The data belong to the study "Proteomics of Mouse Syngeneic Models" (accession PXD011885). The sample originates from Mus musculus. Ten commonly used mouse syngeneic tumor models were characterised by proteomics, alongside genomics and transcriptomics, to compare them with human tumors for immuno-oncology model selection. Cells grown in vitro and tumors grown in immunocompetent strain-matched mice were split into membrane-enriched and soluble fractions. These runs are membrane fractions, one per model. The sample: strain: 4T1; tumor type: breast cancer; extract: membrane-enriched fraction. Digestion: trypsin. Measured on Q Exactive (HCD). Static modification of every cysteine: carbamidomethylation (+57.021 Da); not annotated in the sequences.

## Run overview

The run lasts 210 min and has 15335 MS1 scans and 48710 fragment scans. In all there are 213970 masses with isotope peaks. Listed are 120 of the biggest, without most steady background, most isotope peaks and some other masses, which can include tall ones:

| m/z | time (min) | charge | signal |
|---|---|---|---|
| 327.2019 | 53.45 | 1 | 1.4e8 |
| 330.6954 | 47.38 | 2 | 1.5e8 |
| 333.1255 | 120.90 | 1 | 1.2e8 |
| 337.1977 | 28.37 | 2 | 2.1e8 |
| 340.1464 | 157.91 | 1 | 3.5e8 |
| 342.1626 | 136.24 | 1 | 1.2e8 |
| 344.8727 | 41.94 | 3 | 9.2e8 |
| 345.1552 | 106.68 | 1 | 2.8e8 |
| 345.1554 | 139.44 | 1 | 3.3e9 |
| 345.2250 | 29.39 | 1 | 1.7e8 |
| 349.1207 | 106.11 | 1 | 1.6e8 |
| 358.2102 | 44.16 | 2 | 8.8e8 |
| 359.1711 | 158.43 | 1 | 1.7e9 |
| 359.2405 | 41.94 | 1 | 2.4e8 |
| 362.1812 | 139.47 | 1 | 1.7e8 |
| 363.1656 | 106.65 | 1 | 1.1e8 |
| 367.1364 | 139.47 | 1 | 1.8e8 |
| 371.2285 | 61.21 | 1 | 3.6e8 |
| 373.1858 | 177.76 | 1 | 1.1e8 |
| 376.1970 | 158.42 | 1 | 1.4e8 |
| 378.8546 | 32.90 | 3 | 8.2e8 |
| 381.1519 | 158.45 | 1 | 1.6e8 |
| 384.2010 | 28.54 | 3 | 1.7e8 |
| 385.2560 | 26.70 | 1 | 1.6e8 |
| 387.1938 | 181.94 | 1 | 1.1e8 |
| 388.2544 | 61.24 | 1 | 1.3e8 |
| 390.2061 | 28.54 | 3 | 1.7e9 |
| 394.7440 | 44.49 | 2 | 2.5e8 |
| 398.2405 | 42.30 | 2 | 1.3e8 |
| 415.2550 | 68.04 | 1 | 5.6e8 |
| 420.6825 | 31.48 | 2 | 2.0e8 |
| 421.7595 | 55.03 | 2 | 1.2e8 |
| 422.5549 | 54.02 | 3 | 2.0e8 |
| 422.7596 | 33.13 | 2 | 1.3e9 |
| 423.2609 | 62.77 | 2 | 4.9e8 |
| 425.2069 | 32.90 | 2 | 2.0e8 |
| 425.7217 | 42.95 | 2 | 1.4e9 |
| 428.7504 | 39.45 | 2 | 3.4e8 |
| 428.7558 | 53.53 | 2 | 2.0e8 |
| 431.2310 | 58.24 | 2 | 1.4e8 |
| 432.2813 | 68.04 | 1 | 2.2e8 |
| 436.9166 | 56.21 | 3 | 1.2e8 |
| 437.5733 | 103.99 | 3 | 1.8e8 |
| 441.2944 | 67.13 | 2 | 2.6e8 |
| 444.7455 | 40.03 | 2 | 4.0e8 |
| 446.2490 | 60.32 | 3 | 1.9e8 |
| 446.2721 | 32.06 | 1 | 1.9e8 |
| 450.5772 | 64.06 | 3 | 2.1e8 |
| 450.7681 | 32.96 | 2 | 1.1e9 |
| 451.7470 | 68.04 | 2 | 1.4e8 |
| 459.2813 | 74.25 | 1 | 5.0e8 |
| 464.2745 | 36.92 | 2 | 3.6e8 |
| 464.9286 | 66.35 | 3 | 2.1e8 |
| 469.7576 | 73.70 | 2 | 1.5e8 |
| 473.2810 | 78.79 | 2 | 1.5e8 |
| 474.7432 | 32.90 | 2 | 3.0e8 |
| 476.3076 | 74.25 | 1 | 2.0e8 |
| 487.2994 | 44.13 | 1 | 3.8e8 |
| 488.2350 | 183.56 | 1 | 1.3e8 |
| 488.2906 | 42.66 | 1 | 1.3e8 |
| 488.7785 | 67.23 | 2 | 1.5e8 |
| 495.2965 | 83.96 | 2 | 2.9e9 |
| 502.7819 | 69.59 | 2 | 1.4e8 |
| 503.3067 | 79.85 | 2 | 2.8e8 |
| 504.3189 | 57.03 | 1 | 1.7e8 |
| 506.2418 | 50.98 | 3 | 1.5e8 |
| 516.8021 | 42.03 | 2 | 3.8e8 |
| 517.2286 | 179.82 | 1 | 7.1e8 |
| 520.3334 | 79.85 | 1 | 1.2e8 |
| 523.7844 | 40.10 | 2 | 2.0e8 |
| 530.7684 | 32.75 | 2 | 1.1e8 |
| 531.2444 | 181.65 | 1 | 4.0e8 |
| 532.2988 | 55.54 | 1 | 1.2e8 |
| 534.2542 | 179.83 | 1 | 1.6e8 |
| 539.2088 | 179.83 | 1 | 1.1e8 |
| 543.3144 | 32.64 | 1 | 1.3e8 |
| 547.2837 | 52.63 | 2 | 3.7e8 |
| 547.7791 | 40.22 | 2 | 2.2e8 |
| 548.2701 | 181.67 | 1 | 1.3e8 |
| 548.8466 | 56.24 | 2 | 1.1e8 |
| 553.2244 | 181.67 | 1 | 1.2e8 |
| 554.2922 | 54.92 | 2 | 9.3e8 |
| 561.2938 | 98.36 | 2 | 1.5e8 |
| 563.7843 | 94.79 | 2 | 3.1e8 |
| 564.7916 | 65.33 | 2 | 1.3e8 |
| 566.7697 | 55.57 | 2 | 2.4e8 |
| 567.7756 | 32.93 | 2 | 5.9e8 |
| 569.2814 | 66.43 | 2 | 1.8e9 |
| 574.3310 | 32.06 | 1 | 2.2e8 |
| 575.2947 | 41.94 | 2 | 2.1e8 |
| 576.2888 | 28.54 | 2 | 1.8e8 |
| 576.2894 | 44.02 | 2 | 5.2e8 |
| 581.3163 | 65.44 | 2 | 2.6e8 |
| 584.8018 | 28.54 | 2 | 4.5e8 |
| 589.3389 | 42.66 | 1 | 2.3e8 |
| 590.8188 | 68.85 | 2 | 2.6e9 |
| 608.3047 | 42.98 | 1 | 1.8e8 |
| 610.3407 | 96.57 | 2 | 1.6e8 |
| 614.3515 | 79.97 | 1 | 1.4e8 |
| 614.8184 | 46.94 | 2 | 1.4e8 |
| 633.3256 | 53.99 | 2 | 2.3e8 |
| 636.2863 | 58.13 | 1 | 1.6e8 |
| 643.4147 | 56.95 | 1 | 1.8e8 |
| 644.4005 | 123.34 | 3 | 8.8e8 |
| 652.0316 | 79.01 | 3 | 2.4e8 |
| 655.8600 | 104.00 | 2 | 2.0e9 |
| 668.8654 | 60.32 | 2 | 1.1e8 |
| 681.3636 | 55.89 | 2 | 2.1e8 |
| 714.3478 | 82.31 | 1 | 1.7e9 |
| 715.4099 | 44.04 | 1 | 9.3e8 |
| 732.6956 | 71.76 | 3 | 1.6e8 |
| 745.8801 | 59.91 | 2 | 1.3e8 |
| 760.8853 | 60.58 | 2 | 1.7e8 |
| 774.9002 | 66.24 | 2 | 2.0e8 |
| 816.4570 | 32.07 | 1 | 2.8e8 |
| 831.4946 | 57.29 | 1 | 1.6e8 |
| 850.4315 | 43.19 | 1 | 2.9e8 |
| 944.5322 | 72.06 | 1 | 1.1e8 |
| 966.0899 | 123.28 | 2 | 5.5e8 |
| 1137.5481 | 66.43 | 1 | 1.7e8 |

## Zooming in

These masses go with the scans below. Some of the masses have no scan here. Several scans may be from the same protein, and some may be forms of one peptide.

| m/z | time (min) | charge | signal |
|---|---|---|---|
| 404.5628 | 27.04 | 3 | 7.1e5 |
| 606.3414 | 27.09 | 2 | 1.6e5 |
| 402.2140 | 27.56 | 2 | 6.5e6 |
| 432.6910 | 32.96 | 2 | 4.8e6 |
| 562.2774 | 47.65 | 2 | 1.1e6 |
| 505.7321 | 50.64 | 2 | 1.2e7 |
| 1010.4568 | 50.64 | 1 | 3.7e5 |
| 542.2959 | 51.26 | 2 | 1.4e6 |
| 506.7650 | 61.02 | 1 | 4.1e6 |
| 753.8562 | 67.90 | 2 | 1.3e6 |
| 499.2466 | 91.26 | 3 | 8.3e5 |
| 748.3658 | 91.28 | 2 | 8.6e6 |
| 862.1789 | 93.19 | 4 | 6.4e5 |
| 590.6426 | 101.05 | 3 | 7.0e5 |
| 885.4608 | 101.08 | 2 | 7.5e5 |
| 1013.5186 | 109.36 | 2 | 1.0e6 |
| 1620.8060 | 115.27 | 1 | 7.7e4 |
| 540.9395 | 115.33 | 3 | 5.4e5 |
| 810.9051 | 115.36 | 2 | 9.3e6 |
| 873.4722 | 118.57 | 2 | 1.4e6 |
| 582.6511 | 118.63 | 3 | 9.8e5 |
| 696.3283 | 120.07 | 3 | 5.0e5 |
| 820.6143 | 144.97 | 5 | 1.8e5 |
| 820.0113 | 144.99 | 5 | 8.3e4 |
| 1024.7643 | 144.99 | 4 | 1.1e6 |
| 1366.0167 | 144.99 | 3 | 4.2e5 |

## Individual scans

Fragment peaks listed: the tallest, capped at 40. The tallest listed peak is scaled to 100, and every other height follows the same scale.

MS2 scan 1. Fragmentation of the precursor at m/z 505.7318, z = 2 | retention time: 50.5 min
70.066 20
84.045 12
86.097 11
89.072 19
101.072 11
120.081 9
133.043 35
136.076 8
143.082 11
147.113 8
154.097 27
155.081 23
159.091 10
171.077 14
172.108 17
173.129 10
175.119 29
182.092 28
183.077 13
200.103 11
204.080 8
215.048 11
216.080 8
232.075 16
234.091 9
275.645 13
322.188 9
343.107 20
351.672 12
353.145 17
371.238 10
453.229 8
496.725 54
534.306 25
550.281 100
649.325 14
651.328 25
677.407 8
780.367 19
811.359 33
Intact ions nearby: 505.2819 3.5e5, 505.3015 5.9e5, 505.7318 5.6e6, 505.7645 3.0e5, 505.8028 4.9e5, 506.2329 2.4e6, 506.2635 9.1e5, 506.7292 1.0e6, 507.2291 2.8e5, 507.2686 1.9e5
Proposed peptides:
1. QACTPMFR (confidence 99%)
Source protein: Serine hydroxymethyltransferase, mitochondrial (Shmt2, Q9CZN7)
Peak identities:
* 550.281 = y4
* 496.725 = parent-H2O++
* 133.043 = immonium C(cam)
* 811.359 = y6
* 175.119 = y1
* 182.092 = b2-H2O
* 651.328 = y5
* 343.107 = b3-NH3
* 70.066 = immonium P
* 172.108 = a2
* 232.075 = AC internal
* 183.077 = b2-NH3
* 275.645 = y4++
* 84.045 = immonium Q-NH3
* 101.072 = a1
* 200.103 = b2
* 120.081 = immonium F
* 322.188 = y2
* 453.229 = y3
* 204.080 = AC-CO internal

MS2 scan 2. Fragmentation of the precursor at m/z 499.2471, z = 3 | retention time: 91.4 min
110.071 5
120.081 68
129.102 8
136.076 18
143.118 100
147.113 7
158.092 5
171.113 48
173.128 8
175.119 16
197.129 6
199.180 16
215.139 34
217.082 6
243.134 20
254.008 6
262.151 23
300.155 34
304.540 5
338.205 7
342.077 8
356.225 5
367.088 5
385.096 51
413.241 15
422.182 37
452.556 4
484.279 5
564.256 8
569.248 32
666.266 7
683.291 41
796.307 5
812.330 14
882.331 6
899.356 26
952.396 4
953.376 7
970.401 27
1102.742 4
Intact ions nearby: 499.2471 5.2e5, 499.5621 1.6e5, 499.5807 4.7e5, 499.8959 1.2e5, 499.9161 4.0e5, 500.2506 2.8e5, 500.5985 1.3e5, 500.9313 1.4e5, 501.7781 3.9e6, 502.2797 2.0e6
Proposed peptides:
1. GLELIASENFCSR (confidence 99%)
Source protein: Serine hydroxymethyltransferase, mitochondrial (Shmt2, Q9CZN7)
Peak identities:
* 143.118 = a2
* 120.081 = immonium F
* 171.113 = b2
* 683.291 = y5
* 422.182 = y3
* 300.155 = b3
* 215.139 = LE-CO internal
* 569.248 = y4
* 970.401 = y8
* 899.356 = y7
* 262.151 = y2
* 243.134 = LE internal
* 175.119 = y1
* 413.241 = b4
* 812.330 = y6
* 953.376 = y8-NH3
* 666.266 = y5-NH3
* 217.082 = SE internal
* 882.331 = y7-NH3
* 158.092 = y1-NH3
* 952.396 = y8-H2O

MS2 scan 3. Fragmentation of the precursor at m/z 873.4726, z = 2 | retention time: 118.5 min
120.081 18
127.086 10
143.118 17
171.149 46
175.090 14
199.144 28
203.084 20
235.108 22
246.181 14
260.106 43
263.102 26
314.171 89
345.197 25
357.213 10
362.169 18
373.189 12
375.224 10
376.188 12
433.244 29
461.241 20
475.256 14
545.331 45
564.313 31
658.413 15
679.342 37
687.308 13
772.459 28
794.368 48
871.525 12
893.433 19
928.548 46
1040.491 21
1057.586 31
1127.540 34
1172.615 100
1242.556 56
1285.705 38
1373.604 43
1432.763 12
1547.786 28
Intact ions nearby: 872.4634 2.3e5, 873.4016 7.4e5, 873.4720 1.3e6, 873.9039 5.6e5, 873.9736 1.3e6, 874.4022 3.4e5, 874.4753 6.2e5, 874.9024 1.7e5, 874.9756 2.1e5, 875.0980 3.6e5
Proposed peptides:
1. VVDFIDEGVNIGLEVK (confidence 99%)
Source protein: Serine hydroxymethyltransferase, mitochondrial (Shmt2, Q9CZN7)
Peak identities:
* 1172.615 = y11
* 314.171 = b3
* 171.149 = a2
* 928.548 = y9
* 545.331 = y5
* 1285.705 = y12
* 1057.586 = y10
* 433.244 = a4
* 772.459 = y7
* 199.144 = b2
* 1547.786 = y14
* 263.102 = DF internal
* 235.108 = DF-CO internal
* 461.241 = b4
* 120.081 = immonium F
* 362.169 = VDF internal
* 658.413 = y6
* 246.181 = y2
* 475.256 = VDFI internal
* 376.188 = DFI internal
* 871.525 = y8
* 1432.763 = y13
* 375.224 = y3
* 357.213 = y3-H2O

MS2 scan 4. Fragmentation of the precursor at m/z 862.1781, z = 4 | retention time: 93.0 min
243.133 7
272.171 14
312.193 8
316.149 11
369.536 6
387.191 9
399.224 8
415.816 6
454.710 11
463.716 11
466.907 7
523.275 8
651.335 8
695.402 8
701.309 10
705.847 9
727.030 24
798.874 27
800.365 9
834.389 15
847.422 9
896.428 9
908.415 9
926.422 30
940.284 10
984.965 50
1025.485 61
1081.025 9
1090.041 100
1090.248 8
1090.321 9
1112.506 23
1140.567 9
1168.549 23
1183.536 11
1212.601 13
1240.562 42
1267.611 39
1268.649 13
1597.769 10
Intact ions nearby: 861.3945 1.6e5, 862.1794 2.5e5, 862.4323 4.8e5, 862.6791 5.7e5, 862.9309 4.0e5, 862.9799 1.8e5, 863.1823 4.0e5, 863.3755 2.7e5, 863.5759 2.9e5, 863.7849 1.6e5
Proposed peptides:
1. ELPGAKPSDDSAVPLTSLAGEAVGASEGTSAGNHPR (confidence 90%)
Source protein: Sodium-dependent phosphate transporter 2 (Slc20a2, Q80UP8)
Peak identities:
* 1090.041 = y23++
* 1025.485 = y10
* 984.965 = y21++
* 1240.562 = y13
* 1267.611 = b13
* 798.874 = y17++
* 727.030 = y23+++
* 1112.506 = y11
* 1168.549 = b12
* 834.389 = y18++
* 272.171 = y2
* 1183.536 = y12
* 896.428 = y9
* 705.847 = y15++
* 1081.025 = y23-H2O++
* 651.335 = y6
* 312.193 = a3
* 399.224 = PLTS internal
* 523.275 = y4
* 243.133 = b2

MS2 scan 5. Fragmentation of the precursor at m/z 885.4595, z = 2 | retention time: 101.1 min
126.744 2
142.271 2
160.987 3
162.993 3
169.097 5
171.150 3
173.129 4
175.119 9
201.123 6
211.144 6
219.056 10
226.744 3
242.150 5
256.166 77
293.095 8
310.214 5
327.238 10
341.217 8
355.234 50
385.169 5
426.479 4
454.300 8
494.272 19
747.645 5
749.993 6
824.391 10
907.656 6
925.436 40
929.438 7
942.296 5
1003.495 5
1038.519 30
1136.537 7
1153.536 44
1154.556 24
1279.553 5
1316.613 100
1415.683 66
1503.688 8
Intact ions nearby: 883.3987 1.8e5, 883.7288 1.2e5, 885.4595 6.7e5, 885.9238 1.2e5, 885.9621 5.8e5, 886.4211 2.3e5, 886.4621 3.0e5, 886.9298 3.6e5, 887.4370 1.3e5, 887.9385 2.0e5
Proposed peptides:
1. AAIVVYDITNTDTFAR (confidence 99%)
Source protein: Ras-related protein Rab-5C (Rab5c, P35278)
Peak identities:
* 1316.613 = y11
* 256.166 = b3
* 1415.683 = y12
* 355.234 = b4
* 925.436 = y8
* 1038.519 = y9
* 494.272 = y4
* 327.238 = a4
* 824.391 = y7
* 175.119 = y1
* 454.300 = b5

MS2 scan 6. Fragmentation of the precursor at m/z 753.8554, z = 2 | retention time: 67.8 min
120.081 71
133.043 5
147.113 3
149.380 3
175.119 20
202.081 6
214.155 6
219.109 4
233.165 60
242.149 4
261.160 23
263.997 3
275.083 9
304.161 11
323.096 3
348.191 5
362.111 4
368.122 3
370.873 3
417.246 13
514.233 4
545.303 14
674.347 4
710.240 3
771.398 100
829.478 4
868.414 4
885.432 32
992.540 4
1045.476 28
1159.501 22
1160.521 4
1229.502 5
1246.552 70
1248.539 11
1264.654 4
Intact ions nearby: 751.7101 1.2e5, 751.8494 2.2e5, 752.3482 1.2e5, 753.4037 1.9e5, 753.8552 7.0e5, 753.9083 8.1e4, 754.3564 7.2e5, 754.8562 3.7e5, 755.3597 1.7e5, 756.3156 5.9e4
Proposed peptides:
1. FLSNCNPEQLER (confidence 99%)
Source protein: Small ribosomal subunit protein mS29 (Dap3, Q9ER88)
Peak identities:
* 771.398 = y6
* 120.081 = immonium F
* 1246.552 = y10
* 233.165 = a2
* 885.432 = y7
* 1045.476 = y8
* 261.160 = b2
* 1159.501 = y9
* 175.119 = y1
* 545.303 = y4
* 417.246 = y3
* 304.161 = y2
* 275.083 = NC internal
* 202.081 = SN internal
* 214.155 = QL-CO internal
* 133.043 = immonium C(cam)
* 348.191 = b3
* 674.347 = y5
* 362.111 = SNC internal
* 514.233 = y8-H2O++
* 868.414 = y7-NH3
* 242.149 = QL internal

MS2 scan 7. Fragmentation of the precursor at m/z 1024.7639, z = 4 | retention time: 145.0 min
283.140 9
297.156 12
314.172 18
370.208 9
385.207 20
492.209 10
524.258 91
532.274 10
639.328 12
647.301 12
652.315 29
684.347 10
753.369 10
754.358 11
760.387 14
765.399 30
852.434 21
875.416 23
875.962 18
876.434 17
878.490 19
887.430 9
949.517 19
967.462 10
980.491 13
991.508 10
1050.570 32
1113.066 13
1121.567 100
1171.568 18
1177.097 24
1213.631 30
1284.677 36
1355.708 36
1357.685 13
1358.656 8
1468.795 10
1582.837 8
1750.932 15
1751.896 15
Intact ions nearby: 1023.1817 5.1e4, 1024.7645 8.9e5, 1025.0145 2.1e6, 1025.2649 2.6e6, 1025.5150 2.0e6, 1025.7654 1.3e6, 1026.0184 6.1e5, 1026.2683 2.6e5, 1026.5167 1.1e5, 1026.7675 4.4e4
Proposed peptides:
1. ALEAFDLDPAQWGVNVQPYSGSPANLAAYTALLQPHDR (confidence 99%)
Source protein: Serine hydroxymethyltransferase, mitochondrial (Shmt2, Q9CZN7)
Peak identities:
* 1121.567 = y21++
* 524.258 = y4
* 1355.708 = y12
* 1284.677 = y11
* 1050.570 = y9
* 1213.631 = y10
* 765.399 = y6
* 652.315 = y5
* 1177.097 = y22-NH3++
* 875.416 = b8
* 385.207 = b4
* 878.490 = y7
* 949.517 = y8
* 314.172 = b3
* 875.962 = y16++
* 1171.568 = b11
* 1750.932 = y16
* 760.387 = b7
* 1113.066 = y21-NH3++
* 297.156 = PAQ internal
* 639.328 = PAQWGV internal
* 647.301 = b6
* 991.508 = y19++
* 492.209 = PYSGS internal
* 1468.795 = y13
* 532.274 = b5
* 370.208 = GVNV internal
* 283.140 = PAN internal
* 1582.837 = y14

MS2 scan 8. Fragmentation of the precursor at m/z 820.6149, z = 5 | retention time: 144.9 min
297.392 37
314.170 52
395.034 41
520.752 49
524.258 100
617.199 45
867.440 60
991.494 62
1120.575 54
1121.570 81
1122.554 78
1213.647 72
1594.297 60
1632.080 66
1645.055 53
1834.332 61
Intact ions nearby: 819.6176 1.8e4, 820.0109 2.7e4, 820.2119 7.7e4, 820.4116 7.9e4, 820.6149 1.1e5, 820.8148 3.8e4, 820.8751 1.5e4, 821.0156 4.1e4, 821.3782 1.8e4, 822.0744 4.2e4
Proposed peptides:
1. ALEAFDLDPAQWGVNVQPYSGSPANLAAYTALLQPHDR picked at isotope +3 (confidence 55%)
Source protein: Serine hydroxymethyltransferase, mitochondrial (Shmt2, Q9CZN7), if the peptide is right
Peak identities:
* 524.258 = y4
* 1121.570 = y21++
* 1213.647 = y10
* 991.494 = y19++
* 867.440 = y16-NH3++
* 314.170 = b3

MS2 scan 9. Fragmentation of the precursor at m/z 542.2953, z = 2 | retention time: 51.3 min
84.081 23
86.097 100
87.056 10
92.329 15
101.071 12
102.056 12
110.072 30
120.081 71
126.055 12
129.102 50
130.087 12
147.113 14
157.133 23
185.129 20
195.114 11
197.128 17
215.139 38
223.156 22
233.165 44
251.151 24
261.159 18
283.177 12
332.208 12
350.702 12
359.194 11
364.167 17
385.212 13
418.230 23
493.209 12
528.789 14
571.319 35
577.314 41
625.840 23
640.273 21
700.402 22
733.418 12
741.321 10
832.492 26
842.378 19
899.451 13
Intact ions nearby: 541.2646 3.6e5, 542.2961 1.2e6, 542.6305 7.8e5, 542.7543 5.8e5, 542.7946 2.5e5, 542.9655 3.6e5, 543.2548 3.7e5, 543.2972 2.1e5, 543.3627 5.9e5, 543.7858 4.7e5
Proposed peptides:
1. ALAEQPEGLR (confidence 90%)
Source protein: Prominin-2 (Prom2, Q3UUY6)
Peak identities:
* 86.097 = immonium L/I
* 571.319 = y5
* 157.133 = a2
* 185.129 = b2
* 899.451 = y8
* 385.212 = b4
* 101.071 = immonium Q
* 102.056 = immonium E
Likely also present: EITTFEGCK/2 at m/z 542.75, with y1 147.113, y3 364.167, y4 493.209, y5 640.273, y6 741.321

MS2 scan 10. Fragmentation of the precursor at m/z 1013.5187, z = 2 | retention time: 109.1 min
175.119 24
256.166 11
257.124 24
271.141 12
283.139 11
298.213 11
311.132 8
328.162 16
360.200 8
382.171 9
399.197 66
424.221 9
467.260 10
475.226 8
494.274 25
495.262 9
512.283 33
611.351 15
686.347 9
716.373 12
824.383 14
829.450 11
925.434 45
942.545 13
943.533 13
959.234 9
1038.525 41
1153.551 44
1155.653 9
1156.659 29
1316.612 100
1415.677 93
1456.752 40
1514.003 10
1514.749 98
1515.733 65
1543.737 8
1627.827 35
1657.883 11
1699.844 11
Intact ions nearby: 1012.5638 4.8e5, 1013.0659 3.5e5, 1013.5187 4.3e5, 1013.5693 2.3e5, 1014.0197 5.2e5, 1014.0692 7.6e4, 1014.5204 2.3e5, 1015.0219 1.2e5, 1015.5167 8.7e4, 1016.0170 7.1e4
Compared with scan 5, this peptide measures about 256.12 Da heavier. Shared peaks include that scan's y1, y4, y7, y8, y9, y11 and y12. Shifted by that mass: that scan's b3 to 512.283 (b6 here), b4 to 611.351 (b7 here).
Proposed peptides:
1. GAQAAIVVYDITNTDTFAR (confidence 99%)
Source protein: Ras-related protein Rab-5C (Rab5c, P35278)
Peak identities:
* 1316.612 = y11
* 1514.749 = y13
* 1415.677 = y12
* 399.197 = b5
* 1515.733 = b15-NH3
* 925.434 = y8
* 1153.551 = y10
* 1038.525 = y9
* 1627.827 = y14
* 512.283 = b6
* 494.274 = y4
* 257.124 = b3
* 175.119 = y1
* 328.162 = b4
* 611.351 = b7
* 824.383 = y7
* 271.141 = AQA internal
* 256.166 = AAI internal
* 382.171 = b5-NH3
* 495.262 = b6-NH3
* 311.132 = b4-NH3
Likely also present: ILAATVDNANVLLQIDNAR/2 at m/z 1012.56, with b3 298.213, y3 360.200, y4 475.226, y6 716.373, y7 829.450, y10 1155.653

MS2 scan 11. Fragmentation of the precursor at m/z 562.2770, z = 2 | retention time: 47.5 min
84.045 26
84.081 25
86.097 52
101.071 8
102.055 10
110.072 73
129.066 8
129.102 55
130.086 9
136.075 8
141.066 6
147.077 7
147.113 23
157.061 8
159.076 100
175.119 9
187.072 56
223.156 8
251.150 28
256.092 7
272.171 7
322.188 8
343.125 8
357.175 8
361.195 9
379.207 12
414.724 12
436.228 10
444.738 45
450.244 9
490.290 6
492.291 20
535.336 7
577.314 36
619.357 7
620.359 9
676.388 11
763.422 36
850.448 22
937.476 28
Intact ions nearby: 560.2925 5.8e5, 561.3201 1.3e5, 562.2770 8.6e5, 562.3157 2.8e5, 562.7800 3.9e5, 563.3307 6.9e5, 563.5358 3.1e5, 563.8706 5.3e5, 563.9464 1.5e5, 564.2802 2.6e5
Proposed peptides:
1. DASSSVSTLEK (confidence 99%)
Source protein: Laminin subunit alpha-5 (Lama5, Q61001)
Peak identities:
* 159.076 = a2
* 187.072 = b2
* 129.102 = y1-H2O
* 86.097 = immonium L/I
* 577.314 = y5
* 763.422 = y7
* 937.476 = y9
* 84.045 = immonium E-H2O
* 84.081 = immonium K-NH3
* 147.113 = y1
* 850.448 = y8
* 676.388 = y6
* 102.055 = immonium E
* 130.086 = y1-NH3
* 343.125 = b4-H2O
* 256.092 = b3-H2O
* 490.290 = y4

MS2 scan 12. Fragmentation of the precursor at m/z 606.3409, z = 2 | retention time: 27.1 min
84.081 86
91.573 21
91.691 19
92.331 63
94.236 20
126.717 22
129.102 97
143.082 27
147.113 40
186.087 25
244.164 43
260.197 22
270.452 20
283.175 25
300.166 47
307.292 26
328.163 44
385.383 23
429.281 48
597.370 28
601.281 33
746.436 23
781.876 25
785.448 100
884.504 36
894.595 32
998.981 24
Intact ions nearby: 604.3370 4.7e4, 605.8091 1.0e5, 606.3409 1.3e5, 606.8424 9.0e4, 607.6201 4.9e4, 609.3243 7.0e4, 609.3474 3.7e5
Proposed peptides:
1. AAGGAVSTPAPGKK (confidence 90%)
Source protein: Nucleolar and coiled-body phosphoprotein 1 (Nolc1, E9Q5C9)
Peak identities:
* 785.448 = y8
* 129.102 = y1-H2O
* 84.081 = immonium K-NH3
* 429.281 = y4
* 300.166 = a5
* 328.163 = b5
* 147.113 = y1
* 884.504 = y9
* 597.370 = y6
* 143.082 = b2
* 186.087 = AGG internal
* 283.175 = PGK internal

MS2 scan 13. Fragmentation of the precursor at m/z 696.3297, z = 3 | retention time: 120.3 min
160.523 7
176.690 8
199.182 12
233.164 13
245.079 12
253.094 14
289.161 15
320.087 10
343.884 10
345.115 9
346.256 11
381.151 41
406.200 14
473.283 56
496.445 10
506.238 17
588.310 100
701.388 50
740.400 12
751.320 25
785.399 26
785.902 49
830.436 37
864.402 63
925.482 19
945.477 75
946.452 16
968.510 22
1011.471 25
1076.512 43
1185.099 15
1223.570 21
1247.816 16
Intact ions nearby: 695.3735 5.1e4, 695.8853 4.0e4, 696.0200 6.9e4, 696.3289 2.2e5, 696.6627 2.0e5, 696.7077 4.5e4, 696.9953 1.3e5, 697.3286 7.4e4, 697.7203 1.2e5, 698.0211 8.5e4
Proposed peptides:
1. DHQPCIIFMDEIDAIGGR (confidence 99%)
Source protein: 26S proteasome regulatory subunit 10B (Psmc6, P62334)
Peak identities:
* 588.310 = y6
* 864.402 = b7
* 473.283 = y5
* 701.388 = y7
* 1076.512 = y10
* 381.151 = b3
* 830.436 = y8
* 751.320 = b6
* 1011.471 = b8
* 1223.570 = y11
* 506.238 = b8++
* 289.161 = y3
* 253.094 = b2
* 245.079 = DE internal

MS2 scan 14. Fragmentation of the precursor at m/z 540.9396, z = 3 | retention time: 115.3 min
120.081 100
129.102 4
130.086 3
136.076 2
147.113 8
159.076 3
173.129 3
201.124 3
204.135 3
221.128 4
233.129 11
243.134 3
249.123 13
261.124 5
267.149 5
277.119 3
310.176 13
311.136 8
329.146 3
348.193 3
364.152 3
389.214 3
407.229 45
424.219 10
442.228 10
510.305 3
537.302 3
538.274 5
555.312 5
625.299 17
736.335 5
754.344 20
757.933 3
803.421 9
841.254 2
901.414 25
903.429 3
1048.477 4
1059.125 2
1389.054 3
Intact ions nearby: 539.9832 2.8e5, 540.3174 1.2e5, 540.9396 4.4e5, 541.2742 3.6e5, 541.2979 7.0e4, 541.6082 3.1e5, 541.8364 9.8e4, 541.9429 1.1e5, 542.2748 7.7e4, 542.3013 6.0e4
Proposed peptides:
1. ISATSIFFESMPYK (confidence 99%)
Source protein: Serine hydroxymethyltransferase, mitochondrial (Shmt2, Q9CZN7) (or a close relative)
Peak identities:
* 120.081 = immonium F
* 407.229 = y3
* 901.414 = y7
* 754.344 = y6
* 625.299 = y5
* 249.123 = FE-CO internal
* 310.176 = y2
* 442.228 = b5-H2O
* 147.113 = y1
* 538.274 = y4
* 736.335 = y6-H2O
* 555.312 = b6-H2O
* 261.124 = y4-NH3++
* 1048.477 = y8
* 129.102 = y1-H2O
* 348.193 = SIF internal
* 201.124 = b2
* 277.119 = FE internal
* 173.129 = a2
* 130.086 = y1-NH3
* 364.152 = FES internal
* 159.076 = SA internal
* 136.076 = immonium Y

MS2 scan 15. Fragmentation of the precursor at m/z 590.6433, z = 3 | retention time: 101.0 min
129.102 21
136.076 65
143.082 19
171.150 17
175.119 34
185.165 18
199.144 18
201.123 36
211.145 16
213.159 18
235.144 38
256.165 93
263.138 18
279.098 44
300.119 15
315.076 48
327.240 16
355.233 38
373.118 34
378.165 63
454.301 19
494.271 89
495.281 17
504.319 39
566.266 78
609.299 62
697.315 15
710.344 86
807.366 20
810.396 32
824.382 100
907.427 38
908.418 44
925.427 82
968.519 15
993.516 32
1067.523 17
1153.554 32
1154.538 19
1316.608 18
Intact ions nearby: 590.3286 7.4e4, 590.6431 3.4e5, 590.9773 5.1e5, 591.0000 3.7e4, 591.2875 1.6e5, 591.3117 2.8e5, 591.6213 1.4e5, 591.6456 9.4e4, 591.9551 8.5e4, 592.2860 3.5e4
The same neutral mass as scan 5, at another charge and at about the same time. Shared peaks include that scan's b3, b4, b5, y1, y4, y7, y8 and y11.
Proposed peptides:
1. AAIVVYDITNTDTFAR (confidence 99%)
Source protein: Ras-related protein Rab-5C (Rab5c, P35278)
Peak identities:
* 824.382 = y7
* 256.165 = b3
* 494.271 = y4
* 710.344 = y6
* 925.427 = y8
* 136.076 = immonium Y
* 378.165 = VYD internal
* 609.299 = y5
* 908.418 = y8-NH3
* 279.098 = YD internal
* 235.144 = VY-CO internal
* 355.233 = b4
* 907.427 = y8-H2O
* 175.119 = y1
* 1153.554 = y10
* 807.366 = y7-NH3
* 454.301 = b5
* 143.082 = b2
* 263.138 = VY internal
* 1316.608 = y11
* 199.144 = VV internal
* 185.165 = IV-CO internal
* 213.159 = IV internal
* 171.150 = VV-CO internal
* 327.240 = a4

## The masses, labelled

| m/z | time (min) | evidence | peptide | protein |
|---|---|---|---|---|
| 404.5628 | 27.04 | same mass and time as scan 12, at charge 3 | AAGGAVSTPAPGKK | Nolc1 |
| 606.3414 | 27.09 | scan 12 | AAGGAVSTPAPGKK | Nolc1 |
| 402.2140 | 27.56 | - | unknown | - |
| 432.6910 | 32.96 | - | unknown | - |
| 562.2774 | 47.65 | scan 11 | DASSSVSTLEK | Lama5 |
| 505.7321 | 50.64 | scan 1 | QACTPMFR | Shmt2 |
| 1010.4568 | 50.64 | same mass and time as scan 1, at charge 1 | QACTPMFR | Shmt2 |
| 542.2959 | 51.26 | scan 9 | ALAEQPEGLR | Prom2 |
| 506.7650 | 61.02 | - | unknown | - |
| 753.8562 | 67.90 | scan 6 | FLSNCNPEQLER | Dap3 |
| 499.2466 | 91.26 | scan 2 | GLELIASENFCSR | Shmt2 |
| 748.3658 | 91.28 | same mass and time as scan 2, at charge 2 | GLELIASENFCSR | Shmt2 |
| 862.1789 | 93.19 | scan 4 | ELPGAKPSDDSAVPLTSLAGEAVGASEGTSAGNHPR | Slc20a2 |
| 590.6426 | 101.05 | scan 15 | AAIVVYDITNTDTFAR | Rab5c |
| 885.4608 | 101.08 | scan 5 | AAIVVYDITNTDTFAR | Rab5c |
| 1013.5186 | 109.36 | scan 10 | GAQAAIVVYDITNTDTFAR | Rab5c |
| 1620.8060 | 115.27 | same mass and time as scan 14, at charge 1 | ISATSIFFESMPYK | Shmt2 (or a close relative) |
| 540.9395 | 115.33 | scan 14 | ISATSIFFESMPYK | Shmt2 (or a close relative) |
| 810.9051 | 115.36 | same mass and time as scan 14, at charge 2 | ISATSIFFESMPYK | Shmt2 (or a close relative) |
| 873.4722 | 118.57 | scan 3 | VVDFIDEGVNIGLEVK | Shmt2 |
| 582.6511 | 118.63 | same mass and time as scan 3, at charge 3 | VVDFIDEGVNIGLEVK | Shmt2 |
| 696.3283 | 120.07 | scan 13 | DHQPCIIFMDEIDAIGGR | Psmc6 |
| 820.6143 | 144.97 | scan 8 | ALEAFDLDPAQWGVNVQPYSGSPANLAAYTALLQPHDR picked at isotope +3 (uncertain) | Shmt2, if the peptide is right |
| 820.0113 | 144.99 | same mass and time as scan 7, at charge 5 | ALEAFDLDPAQWGVNVQPYSGSPANLAAYTALLQPHDR | Shmt2 |
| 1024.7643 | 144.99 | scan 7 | ALEAFDLDPAQWGVNVQPYSGSPANLAAYTALLQPHDR | Shmt2 |
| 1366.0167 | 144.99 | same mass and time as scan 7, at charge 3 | ALEAFDLDPAQWGVNVQPYSGSPANLAAYTALLQPHDR | Shmt2 |

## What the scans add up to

- Scans 1, 2, 3, 7 and 14: 5 peptides of Serine hydroxymethyltransferase, mitochondrial (Shmt2, Q9CZN7). These scans cover residues 70-82, 123-160, 183-196, 341-348 and 444-459 of its 504 residues. 1 of the peptides could also come from a close relative. Scan 8 may belong here too.
- Scans 5, 10 and 15: 2 peptides of Ras-related protein Rab-5C (Rab5c, P35278). These scans cover residues 93-111 of its 216 residues.